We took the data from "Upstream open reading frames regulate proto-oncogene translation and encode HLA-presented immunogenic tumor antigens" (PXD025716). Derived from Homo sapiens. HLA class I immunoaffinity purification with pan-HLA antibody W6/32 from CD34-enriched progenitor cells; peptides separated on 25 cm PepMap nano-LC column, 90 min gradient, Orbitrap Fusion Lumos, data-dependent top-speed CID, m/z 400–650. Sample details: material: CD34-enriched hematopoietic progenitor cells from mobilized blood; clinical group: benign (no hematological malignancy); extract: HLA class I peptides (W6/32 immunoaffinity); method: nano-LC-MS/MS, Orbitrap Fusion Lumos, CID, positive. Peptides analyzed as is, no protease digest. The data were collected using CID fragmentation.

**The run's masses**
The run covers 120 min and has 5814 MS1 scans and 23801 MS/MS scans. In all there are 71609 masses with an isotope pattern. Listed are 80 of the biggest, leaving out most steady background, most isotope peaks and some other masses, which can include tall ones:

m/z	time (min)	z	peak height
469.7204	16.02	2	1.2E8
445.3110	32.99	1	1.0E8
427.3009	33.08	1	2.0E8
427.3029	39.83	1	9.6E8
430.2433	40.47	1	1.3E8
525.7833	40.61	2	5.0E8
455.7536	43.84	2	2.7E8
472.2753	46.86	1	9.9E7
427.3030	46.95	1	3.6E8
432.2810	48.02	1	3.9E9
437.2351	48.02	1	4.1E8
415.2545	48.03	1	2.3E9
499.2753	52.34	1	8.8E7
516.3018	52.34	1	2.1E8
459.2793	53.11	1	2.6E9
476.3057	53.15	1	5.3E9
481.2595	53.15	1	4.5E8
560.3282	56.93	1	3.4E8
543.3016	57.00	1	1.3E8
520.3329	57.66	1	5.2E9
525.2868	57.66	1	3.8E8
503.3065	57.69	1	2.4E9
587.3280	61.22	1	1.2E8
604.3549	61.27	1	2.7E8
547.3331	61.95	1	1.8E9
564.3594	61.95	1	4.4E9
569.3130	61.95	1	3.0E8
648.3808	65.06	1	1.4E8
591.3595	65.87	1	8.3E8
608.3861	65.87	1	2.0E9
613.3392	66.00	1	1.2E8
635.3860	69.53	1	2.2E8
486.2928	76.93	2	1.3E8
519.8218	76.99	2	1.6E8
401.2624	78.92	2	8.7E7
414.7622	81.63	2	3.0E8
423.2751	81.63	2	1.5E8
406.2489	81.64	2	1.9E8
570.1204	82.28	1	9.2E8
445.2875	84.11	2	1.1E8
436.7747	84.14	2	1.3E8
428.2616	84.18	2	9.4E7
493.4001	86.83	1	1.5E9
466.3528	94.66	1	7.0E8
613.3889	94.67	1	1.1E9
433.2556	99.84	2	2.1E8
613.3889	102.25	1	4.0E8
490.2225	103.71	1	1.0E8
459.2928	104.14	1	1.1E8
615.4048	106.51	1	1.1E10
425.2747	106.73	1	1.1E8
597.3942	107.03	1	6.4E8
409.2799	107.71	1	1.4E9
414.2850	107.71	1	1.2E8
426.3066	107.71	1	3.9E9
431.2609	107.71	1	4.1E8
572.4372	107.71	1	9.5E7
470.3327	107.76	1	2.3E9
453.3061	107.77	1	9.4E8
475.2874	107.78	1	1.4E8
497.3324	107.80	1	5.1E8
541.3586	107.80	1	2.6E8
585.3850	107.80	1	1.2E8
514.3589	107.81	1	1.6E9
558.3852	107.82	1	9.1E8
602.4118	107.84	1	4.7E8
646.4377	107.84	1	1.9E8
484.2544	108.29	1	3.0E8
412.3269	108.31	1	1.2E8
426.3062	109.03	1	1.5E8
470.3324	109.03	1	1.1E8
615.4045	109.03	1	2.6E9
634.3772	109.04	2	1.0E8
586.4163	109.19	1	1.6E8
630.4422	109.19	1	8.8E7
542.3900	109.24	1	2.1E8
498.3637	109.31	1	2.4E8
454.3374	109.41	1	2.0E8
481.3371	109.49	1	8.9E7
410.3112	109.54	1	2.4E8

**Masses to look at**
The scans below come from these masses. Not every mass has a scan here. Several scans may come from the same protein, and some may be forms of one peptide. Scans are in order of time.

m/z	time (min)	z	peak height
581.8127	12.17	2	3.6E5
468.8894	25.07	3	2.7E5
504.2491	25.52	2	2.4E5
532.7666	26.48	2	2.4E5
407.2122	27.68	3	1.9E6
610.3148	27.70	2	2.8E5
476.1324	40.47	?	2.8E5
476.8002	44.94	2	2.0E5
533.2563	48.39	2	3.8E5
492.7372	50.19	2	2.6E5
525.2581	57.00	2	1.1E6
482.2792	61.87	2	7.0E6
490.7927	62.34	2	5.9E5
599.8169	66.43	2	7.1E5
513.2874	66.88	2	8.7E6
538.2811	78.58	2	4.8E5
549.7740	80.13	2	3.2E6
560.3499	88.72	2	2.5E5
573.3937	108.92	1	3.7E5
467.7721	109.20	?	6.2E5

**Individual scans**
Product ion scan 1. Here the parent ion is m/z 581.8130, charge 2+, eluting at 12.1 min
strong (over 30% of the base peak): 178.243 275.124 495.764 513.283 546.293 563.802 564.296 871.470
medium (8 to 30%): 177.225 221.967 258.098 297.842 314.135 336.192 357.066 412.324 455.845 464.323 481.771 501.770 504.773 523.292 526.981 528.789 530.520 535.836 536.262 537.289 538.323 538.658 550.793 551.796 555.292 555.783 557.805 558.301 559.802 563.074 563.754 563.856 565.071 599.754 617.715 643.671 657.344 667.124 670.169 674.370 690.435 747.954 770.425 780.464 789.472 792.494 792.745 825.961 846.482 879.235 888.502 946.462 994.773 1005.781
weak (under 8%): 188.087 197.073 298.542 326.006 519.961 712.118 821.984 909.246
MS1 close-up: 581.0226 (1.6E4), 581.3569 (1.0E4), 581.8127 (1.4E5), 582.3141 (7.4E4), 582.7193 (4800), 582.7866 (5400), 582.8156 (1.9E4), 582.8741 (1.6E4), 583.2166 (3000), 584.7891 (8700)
Fragment ions: nothing assigned
Suggested sequence: not identified

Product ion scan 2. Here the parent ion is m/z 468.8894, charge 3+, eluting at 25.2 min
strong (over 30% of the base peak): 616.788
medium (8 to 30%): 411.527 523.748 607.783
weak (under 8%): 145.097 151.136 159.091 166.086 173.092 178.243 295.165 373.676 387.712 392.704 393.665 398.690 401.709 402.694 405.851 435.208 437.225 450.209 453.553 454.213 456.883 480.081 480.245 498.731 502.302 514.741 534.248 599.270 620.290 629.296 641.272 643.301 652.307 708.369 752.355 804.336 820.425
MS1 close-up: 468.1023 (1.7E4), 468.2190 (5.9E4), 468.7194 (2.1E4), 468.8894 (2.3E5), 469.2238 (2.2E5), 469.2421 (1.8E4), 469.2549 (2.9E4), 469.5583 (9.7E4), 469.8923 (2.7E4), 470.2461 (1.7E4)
Fragment ions: 166.086 [y1 +F] | 480.245 [y4 +KDA] | 373.676 [y6 2+ +HE] | 523.748 [y9 2+ +GKD] | 616.788 [y10 2+ +W] | 411.527 [y10 3+] | 652.307 [y11 2+ +A] | 435.208 [y11 3+] | 173.092 [b2 +TA] | 398.690 [b7 2+] | 620.290 [b11 2+] | 514.741 [y9-H2O 2+] | 607.783 [y10-H2O 2+] | 643.301 [y11-H2O 2+] | 145.097 [a2] | 159.091 [immonium W]
Suggested sequence: TAWGKDHEKDAF (confidence 99%)

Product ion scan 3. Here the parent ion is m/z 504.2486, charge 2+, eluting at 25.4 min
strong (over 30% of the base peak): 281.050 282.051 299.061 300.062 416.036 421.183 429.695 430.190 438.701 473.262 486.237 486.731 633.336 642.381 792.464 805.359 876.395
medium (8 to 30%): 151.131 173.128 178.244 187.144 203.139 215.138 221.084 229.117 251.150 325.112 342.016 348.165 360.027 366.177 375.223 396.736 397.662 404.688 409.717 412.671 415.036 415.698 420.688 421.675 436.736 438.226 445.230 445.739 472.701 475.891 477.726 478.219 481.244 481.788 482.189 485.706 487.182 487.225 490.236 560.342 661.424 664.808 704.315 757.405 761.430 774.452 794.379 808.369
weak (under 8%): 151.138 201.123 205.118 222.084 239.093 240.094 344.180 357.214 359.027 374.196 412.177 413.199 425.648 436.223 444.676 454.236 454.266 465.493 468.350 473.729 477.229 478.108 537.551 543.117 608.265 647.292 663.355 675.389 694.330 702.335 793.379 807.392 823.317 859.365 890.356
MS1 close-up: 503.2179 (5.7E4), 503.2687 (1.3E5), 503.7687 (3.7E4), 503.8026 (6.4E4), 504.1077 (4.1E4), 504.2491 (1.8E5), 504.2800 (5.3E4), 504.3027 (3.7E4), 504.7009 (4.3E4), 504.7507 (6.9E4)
Fragment ions: 203.139 [y2 +AL] | 647.292 [b5] | 704.315 [b6 +G] | 805.359 [b7 +T] | 876.395 [b8 +A] | 438.701 [b8 2+] | 859.365 [b8-NH3] | 429.695 [b8-H2O 2+] | 430.190 [b8-NH3 2+]
Suggested sequence: FRDNNGTAL (confidence 85%); or other (confidence 15%)
Looks chimeric with: HLDPAVKEV (2+), giving 251.150 [b2] | 366.177 [b3] | 375.223 [y3] | 633.336 [b6] | 642.381 [y6] | 757.405 [y7] | 761.430 [b7]

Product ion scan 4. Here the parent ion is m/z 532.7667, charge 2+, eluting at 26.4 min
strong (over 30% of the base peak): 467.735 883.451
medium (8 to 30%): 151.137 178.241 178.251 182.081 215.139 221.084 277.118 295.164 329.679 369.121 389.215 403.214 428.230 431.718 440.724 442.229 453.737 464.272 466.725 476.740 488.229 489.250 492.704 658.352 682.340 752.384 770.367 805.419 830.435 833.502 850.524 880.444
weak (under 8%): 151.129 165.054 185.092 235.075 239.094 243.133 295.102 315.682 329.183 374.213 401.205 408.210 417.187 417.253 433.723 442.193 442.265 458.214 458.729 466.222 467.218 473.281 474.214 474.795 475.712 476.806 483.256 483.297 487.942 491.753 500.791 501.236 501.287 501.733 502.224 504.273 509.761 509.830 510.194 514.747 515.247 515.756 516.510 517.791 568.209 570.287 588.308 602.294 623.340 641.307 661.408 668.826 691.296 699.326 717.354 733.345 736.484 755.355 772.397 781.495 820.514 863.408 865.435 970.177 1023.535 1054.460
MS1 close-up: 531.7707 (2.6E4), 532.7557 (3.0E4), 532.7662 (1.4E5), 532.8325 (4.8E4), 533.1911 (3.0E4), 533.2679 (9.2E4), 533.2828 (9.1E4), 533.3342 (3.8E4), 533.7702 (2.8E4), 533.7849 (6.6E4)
Fragment ions: 182.081 [y1 +Y] | 295.164 [y2 +L] | 623.340 [y5 +KEA] | 752.384 [y6 +E] | 880.444 [y7 +Q] | 440.724 [y7 2+] | 489.250 [y8 2+ +P] | 185.092 [b2 +SP] | 442.193 [b4 +QE] | 570.287 [b5 +K] | 699.326 [b6 +E] | 770.367 [b7 +A] | 883.451 [b8 +L] | 442.229 [b8 2+] | 863.408 [y7-NH3] | 431.718 [y7-H2O 2+] | 865.435 [b8-H2O] | 329.183 [int. KEA] | 442.265 [int. KEAL] | 483.256 [int. PQEK] | 515.247 [int. QEKE]
Suggested sequence: SPQEKEALY (confidence 99%)

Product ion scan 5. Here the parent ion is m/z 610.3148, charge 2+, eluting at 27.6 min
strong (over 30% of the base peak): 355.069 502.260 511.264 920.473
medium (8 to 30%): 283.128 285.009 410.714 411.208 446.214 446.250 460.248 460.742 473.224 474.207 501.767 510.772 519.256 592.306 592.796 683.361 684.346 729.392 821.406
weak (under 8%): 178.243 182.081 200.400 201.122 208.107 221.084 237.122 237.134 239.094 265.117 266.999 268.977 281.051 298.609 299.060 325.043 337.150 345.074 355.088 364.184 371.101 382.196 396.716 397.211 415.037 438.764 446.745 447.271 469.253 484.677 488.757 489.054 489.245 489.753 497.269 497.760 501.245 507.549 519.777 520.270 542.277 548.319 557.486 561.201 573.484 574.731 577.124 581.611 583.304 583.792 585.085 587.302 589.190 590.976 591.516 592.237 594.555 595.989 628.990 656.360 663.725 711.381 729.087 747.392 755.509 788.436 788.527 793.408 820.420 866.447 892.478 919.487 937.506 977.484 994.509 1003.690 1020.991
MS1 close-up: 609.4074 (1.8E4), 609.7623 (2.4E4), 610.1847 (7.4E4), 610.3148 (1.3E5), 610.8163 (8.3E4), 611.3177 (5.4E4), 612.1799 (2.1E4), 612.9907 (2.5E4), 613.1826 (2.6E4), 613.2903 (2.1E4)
Fragment ions: 182.081 [y1 +Y] | 283.128 [y2 +T] | 382.196 [y3 +V] | 519.256 [y4 +H] | 729.392 [y6 +PL] | 866.447 [y7 +H] | 994.509 [y8 +Q] | 497.760 [y8 2+] | 937.506 [b8] | 469.253 [b8 2+] | 519.777 [b9 2+ +T] | 265.117 [y2-H2O] | 364.184 [y3-H2O] | 501.245 [y4-H2O] | 711.381 [y6-H2O] | 977.484 [y8-NH3] | 488.757 [y8-H2O 2+] | 489.245 [y8-NH3 2+] | 208.107 [b2-H2O] | 337.150 [b3-NH3] | 473.224 [b4-H2O] | 474.207 [b4-NH3] | 683.361 [b6-H2O] | 684.346 [b6-NH3] | 820.420 [b7-H2O] | 821.406 [b7-NH3] | 410.714 [b7-H2O 2+] | 411.208 [b7-NH3 2+] | 919.487 [b8-H2O] | 920.473 [b8-NH3] | 460.248 [b8-H2O 2+] | 460.742 [b8-NH3 2+] | 510.772 [b9-H2O 2+] | 511.264 [b9-NH3 2+] | 201.122 [int. VT] | 237.134 [int. HV] | 447.271 [int. PLHV] | 548.319 [int. PLHVT]
Suggested sequence: QPQHPLHVTY (confidence 99%)

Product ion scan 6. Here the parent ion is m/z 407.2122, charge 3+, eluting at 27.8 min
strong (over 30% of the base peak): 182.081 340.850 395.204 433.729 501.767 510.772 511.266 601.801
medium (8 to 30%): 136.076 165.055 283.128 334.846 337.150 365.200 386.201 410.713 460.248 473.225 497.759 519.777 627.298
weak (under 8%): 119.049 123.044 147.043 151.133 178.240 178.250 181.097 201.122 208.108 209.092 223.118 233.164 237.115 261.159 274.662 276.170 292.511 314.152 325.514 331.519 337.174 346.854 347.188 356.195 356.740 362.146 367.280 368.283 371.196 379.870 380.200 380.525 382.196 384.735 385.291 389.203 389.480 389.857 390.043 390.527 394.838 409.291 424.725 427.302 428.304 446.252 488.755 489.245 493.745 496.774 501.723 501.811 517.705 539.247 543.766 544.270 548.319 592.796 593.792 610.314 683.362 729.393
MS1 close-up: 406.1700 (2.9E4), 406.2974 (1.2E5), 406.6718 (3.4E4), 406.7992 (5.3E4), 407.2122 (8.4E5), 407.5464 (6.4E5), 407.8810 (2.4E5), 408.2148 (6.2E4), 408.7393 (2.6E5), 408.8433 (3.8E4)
Same neutral mass as scan 5, in a different charge state and at about the same time. Recurring here: that scan's b9 2+, y1, y2, y3, y6 and y8 2+.
Fragment ions: 182.081 [y1 +Y] | 283.128 [y2 +T] | 382.196 [y3 +V] | 729.393 [y6 +PLH] | 365.200 [y6 2+] | 433.729 [y7 2+ +H] | 497.759 [y8 2+ +Q] | 519.777 [b9 2+] | 356.195 [y6-H2O 2+] | 424.725 [y7-H2O 2+] | 488.755 [y8-H2O 2+] | 489.245 [y8-NH3 2+] | 208.108 [b2-H2O] | 209.092 [b2-NH3] | 337.150 [b3-NH3] | 473.225 [b4-H2O] | 237.115 [b4-H2O 2+] | 683.362 [b6-H2O] | 410.713 [b7-H2O 2+] | 460.248 [b8-H2O 2+] | 510.772 [b9-H2O 2+] | 511.266 [b9-NH3 2+] | 610.314 [p 2+] | 201.122 [int. VT] | 548.319 [int. PLHVT] | 136.076 [immonium Y]
Suggested sequence: QPQHPLHVTY (confidence 99%)

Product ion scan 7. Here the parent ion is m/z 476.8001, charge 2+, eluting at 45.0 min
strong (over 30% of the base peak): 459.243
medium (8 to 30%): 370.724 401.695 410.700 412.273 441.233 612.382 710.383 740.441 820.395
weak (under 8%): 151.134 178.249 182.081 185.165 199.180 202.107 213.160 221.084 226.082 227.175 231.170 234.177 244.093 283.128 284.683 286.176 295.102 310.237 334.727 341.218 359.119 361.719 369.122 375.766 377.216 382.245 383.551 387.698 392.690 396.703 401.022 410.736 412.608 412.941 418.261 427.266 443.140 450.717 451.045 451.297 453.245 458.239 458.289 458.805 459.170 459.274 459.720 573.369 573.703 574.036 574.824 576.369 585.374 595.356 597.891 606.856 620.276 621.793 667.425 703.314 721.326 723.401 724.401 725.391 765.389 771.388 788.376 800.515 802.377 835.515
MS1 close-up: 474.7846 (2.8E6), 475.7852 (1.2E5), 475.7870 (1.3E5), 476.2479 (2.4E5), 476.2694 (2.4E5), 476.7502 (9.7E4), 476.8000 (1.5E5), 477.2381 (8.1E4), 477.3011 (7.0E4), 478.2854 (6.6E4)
Fragment ions: 286.176 [y3 +PAV] | 612.382 [y6 +GRL] | 740.441 [y7 +Q] | 370.724 [y7 2+] | 427.266 [y8 2+ +L] | 213.160 [b2 +VL] | 341.218 [b3 +Q] | 667.425 [b6 +GRL] | 835.515 [b8 +PA] | 418.261 [b8 2+] | 595.356 [y6-NH3] | 185.165 [a2]
Suggested sequence: VLQGRLPAV (confidence 99%)

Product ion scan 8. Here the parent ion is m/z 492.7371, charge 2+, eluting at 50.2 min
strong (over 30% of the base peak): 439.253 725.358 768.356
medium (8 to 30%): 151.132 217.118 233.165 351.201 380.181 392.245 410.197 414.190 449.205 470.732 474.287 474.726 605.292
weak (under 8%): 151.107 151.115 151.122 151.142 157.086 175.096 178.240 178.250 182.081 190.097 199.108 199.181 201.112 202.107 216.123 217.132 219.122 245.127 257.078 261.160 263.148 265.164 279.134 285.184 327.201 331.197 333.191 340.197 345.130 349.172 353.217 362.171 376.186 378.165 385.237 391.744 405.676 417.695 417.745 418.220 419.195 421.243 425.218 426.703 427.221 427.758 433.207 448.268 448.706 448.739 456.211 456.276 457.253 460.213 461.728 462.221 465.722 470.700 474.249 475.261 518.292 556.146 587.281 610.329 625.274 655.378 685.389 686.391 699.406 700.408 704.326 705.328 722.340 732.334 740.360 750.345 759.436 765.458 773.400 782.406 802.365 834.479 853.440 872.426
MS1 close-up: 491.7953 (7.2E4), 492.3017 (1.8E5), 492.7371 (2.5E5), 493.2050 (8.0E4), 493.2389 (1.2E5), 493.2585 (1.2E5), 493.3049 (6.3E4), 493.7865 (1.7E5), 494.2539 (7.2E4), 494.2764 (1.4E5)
Fragment ions: 217.118 [y2 +PT] | 380.181 [y3 +Y] | 245.127 [b2 +FP] | 419.195 [b4 +SS] | 605.292 [b6 +SV] | 768.356 [b7 +Y] | 199.108 [y2-H2O] | 362.171 [y3-H2O] | 722.340 [y7-H2O] | 587.281 [b6-H2O] | 750.345 [b7-H2O] | 217.132 [a2] | 740.360 [a7]
Suggested sequence: FPSSSVYPT (confidence 99%)
Looks chimeric with: IFDGNVAHI (2+), giving 261.160 [b2] | 340.197 [y3] | 376.186 [b3] | 433.207 [b4] | 610.329 [y6] | 725.358 [y7] | 872.426 [y8]

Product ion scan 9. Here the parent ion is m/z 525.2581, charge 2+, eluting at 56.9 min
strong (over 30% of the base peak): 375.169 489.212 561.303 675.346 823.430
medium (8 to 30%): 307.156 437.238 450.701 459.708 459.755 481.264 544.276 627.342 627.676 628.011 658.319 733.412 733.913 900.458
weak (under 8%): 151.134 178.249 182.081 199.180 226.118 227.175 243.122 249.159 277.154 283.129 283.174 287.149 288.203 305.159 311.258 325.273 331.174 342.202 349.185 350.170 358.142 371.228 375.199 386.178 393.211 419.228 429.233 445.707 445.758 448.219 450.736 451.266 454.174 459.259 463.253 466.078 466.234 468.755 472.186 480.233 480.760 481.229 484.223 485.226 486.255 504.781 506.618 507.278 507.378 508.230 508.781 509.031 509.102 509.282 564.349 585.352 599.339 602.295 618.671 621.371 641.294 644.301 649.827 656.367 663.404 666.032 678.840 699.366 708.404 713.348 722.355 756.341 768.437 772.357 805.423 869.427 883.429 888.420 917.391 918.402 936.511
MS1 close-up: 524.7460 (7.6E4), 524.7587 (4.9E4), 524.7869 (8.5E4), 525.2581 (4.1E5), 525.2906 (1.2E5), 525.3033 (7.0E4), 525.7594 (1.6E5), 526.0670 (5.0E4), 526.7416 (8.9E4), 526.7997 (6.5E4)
Fragment ions: 375.169 [y3 +PQM] | 489.212 [y4 +N] | 602.295 [y5 +I] | 277.154 [b2 +YL] | 448.219 [b4 +GN] | 561.303 [b5 +I] | 675.346 [b6 +N] | 900.458 [b8 +PQ] | 358.142 [y3-NH3] | 472.186 [y4-NH3] | 756.341 [y7-NH3] | 544.276 [b5-NH3] | 658.319 [b6-NH3] | 883.429 [b8-NH3] | 249.159 [a2] | 226.118 [int. PQ]
Suggested sequence: YLGNINPQM (confidence 99%)
Looks chimeric with: ILDSGIYRI (2+), giving 227.175 [b2] | 288.203 [y2] | 342.202 [b3] | 429.233 [b4] | 451.266 [y3] | 486.255 [b5] | 564.349 [y4] | 599.339 [b6] | 621.371 [y5] | 708.404 [y6] | 823.430 [y7] | 936.511 [y8]

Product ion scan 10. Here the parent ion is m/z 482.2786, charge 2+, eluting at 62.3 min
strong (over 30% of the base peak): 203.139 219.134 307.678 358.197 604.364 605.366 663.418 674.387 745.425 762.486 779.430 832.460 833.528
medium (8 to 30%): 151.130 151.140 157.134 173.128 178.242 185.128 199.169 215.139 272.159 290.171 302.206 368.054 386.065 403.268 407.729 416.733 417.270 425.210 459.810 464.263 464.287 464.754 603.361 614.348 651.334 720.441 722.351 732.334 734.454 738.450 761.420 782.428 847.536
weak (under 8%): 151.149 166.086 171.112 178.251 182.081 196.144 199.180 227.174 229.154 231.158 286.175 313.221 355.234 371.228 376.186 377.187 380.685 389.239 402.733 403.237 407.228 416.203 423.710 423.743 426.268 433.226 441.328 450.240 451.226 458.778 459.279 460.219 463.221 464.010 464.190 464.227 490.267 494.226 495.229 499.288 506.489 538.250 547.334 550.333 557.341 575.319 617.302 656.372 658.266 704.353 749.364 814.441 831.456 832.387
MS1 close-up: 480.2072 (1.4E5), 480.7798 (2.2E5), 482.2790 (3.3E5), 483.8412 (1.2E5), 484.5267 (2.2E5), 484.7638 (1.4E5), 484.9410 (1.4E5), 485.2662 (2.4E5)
Fragment ions: 219.134 [y2 +SI] | 290.171 [y3 +A] | 389.239 [y4 +V] | 651.334 [y6 +DF] | 779.430 [y7 +K] | 185.128 [b2 +AL] | 313.221 [b3 +K] | 575.319 [b5 +DF] | 674.387 [b6 +V] | 745.425 [b7 +A] | 832.460 [b8 +S] | 416.733 [b8 2+] | 272.159 [y3-H2O] | 371.228 [y4-H2O] | 761.420 [y7-H2O] | 656.372 [b6-H2O] | 814.441 [b8-H2O] | 407.729 [b8-H2O 2+] | 157.134 [a2] | 490.267 [int. KDFV]
Suggested sequence: ALKDFVASI (confidence 99%)

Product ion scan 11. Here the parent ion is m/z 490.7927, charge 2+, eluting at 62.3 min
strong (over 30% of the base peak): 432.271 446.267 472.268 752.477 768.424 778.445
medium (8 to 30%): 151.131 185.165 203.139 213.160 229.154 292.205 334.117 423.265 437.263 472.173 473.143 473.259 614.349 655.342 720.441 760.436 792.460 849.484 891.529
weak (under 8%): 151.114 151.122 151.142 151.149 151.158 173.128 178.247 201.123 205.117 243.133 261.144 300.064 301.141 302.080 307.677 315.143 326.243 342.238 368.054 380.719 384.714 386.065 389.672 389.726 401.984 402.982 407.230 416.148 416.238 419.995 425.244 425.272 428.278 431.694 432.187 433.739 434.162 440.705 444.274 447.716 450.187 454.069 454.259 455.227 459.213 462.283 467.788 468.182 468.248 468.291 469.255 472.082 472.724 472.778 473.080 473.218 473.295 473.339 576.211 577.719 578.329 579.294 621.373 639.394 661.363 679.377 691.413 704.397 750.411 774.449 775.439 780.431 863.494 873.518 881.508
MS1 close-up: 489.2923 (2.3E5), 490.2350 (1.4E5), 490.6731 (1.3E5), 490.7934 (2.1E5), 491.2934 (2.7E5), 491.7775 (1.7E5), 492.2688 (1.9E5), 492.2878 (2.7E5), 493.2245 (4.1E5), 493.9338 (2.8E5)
Fragment ions: 203.139 [y2 +LA] | 655.342 [y6] | 768.424 [y7 +L] | 384.714 [y7 2+] | 881.508 [y8 +L] | 213.160 [b2 +VL] | 326.243 [b3 +L] | 578.329 [b5 +DH] | 691.413 [b6 +L] | 778.445 [b7 +S] | 389.726 [b7 2+] | 891.529 [b8 +L] | 446.267 [b8 2+] | 750.411 [y7-H2O] | 863.494 [y8-H2O] | 760.436 [b7-H2O] | 380.719 [b7-H2O 2+] | 873.518 [b8-H2O] | 437.263 [b8-H2O 2+] | 185.165 [a2] | 173.128 [int. LS-CO] | 201.123 [int. LS]
Suggested sequence: VLLDHLSLA (confidence 99%)

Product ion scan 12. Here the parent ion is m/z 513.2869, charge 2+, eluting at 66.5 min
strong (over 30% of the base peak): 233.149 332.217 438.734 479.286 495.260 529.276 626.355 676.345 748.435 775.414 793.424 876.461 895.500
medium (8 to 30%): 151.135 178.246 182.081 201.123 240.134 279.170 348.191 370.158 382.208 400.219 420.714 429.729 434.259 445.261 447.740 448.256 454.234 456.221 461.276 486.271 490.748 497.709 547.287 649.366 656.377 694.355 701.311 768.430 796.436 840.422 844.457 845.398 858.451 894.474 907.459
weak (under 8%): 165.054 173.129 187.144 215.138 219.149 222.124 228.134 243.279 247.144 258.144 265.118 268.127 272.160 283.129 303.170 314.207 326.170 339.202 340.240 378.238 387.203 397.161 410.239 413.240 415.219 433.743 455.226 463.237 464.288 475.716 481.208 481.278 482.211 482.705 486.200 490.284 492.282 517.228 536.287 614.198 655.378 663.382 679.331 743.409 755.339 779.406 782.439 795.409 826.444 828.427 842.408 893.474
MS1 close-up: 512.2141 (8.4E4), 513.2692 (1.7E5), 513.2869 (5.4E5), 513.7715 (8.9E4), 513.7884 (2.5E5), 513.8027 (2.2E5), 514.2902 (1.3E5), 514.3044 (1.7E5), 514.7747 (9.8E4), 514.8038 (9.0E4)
Fragment ions: 233.149 [y2 +TL] | 332.217 [y3 +V] | 479.286 [y4 +F] | 626.355 [y5 +F] | 768.430 [y7 +AA] | 258.144 [b2 +EK] | 400.219 [b4 +AA] | 547.287 [b5 +F] | 694.355 [b6 +F] | 793.424 [b7 +V] | 894.474 [b8 +T] | 447.740 [b8 2+] | 215.138 [y2-H2O] | 314.207 [y3-H2O] | 461.276 [y4-H2O] | 240.134 [b2-H2O] | 382.208 [b4-H2O] | 529.276 [b5-H2O] | 676.345 [b6-H2O] | 775.414 [b7-H2O] | 876.461 [b8-H2O] | 438.734 [b8-H2O 2+] | 173.129 [int. VT-CO] | 201.123 [int. VT] | 219.149 [int. FV-CO] | 247.144 [int. FV] | 348.191 [int. FVT] | 495.260 [int. FFVT]
Suggested sequence: EKAAFFVTL (confidence 99%)
Looks chimeric with: ILHDAVVFL (2+), giving 279.170 [y2] | 378.238 [y3] | 649.366 [b6] | 748.435 [b7] | 895.500 [b8]

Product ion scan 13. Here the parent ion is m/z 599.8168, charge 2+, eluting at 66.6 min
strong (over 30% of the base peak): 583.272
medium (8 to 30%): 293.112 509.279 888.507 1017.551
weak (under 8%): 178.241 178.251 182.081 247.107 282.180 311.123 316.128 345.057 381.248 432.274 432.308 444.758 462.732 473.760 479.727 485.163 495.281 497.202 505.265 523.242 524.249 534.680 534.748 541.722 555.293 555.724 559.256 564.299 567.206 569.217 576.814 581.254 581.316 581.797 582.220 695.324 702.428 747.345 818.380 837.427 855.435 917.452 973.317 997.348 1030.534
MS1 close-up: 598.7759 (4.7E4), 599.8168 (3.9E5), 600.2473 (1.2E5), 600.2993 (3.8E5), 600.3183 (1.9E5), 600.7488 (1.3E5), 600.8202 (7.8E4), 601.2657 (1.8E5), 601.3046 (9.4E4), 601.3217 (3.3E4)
Fragment ions: 182.081 [y1 +Y] | 311.123 [y2 +E] | 497.202 [y3 +W] | 747.345 [y5 +HL] | 818.380 [y6 +A] | 917.452 [y7 +V] | 1030.534 [y8 +I] | 564.299 [y9 2+ +P] | 282.180 [b3 +API] | 381.248 [b4 +V] | 702.428 [b7 +AHL] | 888.507 [b8 +W] | 444.758 [b8 2+] | 1017.551 [b9 +E] | 509.279 [b9 2+] | 293.112 [y2-H2O] | 555.293 [y9-H2O 2+]
Suggested sequence: APIVAHLWEY (confidence 99%)

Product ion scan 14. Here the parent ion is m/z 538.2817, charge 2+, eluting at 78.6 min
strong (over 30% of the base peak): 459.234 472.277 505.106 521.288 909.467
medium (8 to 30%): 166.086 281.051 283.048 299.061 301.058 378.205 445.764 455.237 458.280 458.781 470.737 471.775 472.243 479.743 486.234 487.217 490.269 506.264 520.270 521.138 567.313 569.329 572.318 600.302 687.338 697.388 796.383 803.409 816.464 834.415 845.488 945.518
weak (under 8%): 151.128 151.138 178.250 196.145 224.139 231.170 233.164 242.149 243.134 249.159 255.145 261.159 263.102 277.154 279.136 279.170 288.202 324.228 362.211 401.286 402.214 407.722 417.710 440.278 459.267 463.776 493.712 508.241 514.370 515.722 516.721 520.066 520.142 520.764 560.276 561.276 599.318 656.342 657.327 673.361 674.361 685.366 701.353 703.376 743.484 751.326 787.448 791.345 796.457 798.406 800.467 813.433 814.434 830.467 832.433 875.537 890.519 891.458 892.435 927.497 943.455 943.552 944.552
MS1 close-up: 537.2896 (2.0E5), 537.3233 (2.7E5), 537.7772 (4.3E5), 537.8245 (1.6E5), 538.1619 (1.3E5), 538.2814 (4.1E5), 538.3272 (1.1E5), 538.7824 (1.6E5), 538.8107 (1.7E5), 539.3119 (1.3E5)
Fragment ions: 255.145 [y2 +HV] | 402.214 [y3 +F] | 459.234 [y4 +G] | 572.318 [y5 +L] | 687.338 [y6 +D] | 834.415 [y7 +F] | 417.710 [y7 2+] | 242.149 [b2 +QL] | 479.743 [b8 2+] | 224.139 [b2-H2O] | 486.234 [b4-H2O] | 487.217 [b4-NH3] | 599.318 [b5-H2O] | 600.302 [b5-NH3] | 656.342 [b6-H2O] | 657.327 [b6-NH3] | 803.409 [b7-H2O] | 470.737 [b8-H2O 2+] | 455.237 [int. LGFH]
Suggested sequence: QLFDLGFHV (confidence 99%)

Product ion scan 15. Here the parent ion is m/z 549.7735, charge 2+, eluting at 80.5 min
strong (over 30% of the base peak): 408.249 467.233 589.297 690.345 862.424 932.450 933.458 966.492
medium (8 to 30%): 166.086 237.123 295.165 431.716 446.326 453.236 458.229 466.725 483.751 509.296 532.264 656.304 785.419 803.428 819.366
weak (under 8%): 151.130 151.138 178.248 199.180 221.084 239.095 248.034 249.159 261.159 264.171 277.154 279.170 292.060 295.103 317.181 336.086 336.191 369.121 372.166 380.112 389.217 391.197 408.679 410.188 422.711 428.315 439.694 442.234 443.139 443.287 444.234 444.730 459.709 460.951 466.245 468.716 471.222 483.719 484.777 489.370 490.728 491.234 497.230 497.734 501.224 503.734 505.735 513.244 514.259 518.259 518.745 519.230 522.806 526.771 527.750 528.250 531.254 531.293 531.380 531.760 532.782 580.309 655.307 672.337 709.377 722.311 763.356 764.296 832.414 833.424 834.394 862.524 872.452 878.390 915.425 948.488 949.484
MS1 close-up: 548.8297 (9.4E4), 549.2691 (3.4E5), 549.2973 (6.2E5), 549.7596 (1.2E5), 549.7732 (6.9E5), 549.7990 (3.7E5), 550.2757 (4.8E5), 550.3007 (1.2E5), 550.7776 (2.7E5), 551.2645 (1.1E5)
Fragment ions: 166.086 [y1 +F] | 237.123 [y2 +A] | 336.191 [y3 +V] | 580.309 [y5 +PF] | 372.166 [b3 +FHS] | 519.230 [b4 +F] | 763.356 [b6 +PF] | 862.424 [b7 +V] | 431.716 [b7 2+] | 933.458 [b8 +A] | 467.233 [b8 2+] | 501.224 [b4-H2O] | 422.711 [b7-H2O 2+] | 458.229 [b8-H2O 2+]
Suggested sequence: FHSFPFVAF (confidence 99%)
Looks chimeric with: FPPEANYLF (2+), giving 279.170 [y2] | 442.234 [y3] | 471.222 [b4] | 656.304 [b6] | 819.366 [b7] | 932.450 [b8]

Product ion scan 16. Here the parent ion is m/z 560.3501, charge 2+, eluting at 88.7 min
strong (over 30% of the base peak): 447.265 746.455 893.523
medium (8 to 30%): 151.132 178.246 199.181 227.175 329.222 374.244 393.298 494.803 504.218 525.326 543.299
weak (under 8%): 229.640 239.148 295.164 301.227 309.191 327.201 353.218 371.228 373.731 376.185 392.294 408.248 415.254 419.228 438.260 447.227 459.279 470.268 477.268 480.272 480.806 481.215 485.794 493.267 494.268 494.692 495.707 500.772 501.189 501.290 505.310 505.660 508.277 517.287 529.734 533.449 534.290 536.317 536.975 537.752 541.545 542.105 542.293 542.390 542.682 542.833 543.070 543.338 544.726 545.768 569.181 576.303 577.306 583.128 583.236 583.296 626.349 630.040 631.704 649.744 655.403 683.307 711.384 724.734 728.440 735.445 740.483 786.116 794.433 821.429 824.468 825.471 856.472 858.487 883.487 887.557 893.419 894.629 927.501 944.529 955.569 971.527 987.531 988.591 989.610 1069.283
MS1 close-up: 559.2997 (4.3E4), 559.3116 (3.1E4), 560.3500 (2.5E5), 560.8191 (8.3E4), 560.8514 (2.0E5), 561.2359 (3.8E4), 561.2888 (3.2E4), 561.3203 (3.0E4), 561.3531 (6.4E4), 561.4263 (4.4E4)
Fragment ions: 536.317 [y4] | 746.455 [y6 +PL] | 373.731 [y6 2+] | 893.523 [y7 +F] | 447.265 [y7 2+] | 227.175 [b2 +IL] | 374.244 [b3 +F] | 740.483 [b6 +PLR] | 887.557 [b7 +F] | 988.591 [b8 +T] | 494.803 [b8 2+] | 728.440 [y6-H2O] | 438.260 [y7-H2O 2+] | 485.794 [b8-H2O 2+] | 199.181 [a2]
Suggested sequence: ILFPLRFTL (confidence 99%)

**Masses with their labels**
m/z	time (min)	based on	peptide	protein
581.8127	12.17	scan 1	no label	-
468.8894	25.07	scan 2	TAWGKDHEKDAF	NAMPT
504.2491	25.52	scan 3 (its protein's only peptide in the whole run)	FRDNNGTAL	INPP5A (rests on one peptide)
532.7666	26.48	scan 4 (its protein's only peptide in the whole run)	SPQEKEALY	GGA2 (rests on one peptide)
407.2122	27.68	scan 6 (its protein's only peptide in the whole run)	QPQHPLHVTY	PEBP1 (rests on one peptide)
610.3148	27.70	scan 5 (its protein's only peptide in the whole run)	QPQHPLHVTY	PEBP1 (rests on one peptide)
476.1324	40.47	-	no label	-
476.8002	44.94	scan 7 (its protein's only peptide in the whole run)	VLQGRLPAV	TFR2 (rests on one peptide)
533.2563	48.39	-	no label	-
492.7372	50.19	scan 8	FPSSSVYPT	MCM3
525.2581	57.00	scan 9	YLGNINPQM	U2SURP
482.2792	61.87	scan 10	ALKDFVASI	MCM3
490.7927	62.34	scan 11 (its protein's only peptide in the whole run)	VLLDHLSLA	IL12A (rests on one peptide)
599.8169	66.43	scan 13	APIVAHLWEY	CPT1A
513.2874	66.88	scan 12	EKAAFFVTL	CPT1A
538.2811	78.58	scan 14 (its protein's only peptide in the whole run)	QLFDLGFHV	ICA1L (rests on one peptide)
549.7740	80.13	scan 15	FHSFPFVAF	CPT1A
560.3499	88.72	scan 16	ILFPLRFTL	TTI1
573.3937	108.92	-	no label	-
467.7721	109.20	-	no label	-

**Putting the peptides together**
- Scans 8 and 10: 2 peptides of DNA replication licensing factor MCM3 (MCM3, P25205). These scans cover residues 79-87 and 168-176 of its 808 residues.
- Scans 12, 13 and 15: 3 peptides of Carnitine O-palmitoyltransferase 1, liver isoform (CPT1A, P50416). These scans cover residues 412-420, 478-487 and 546-554 of its 773 residues.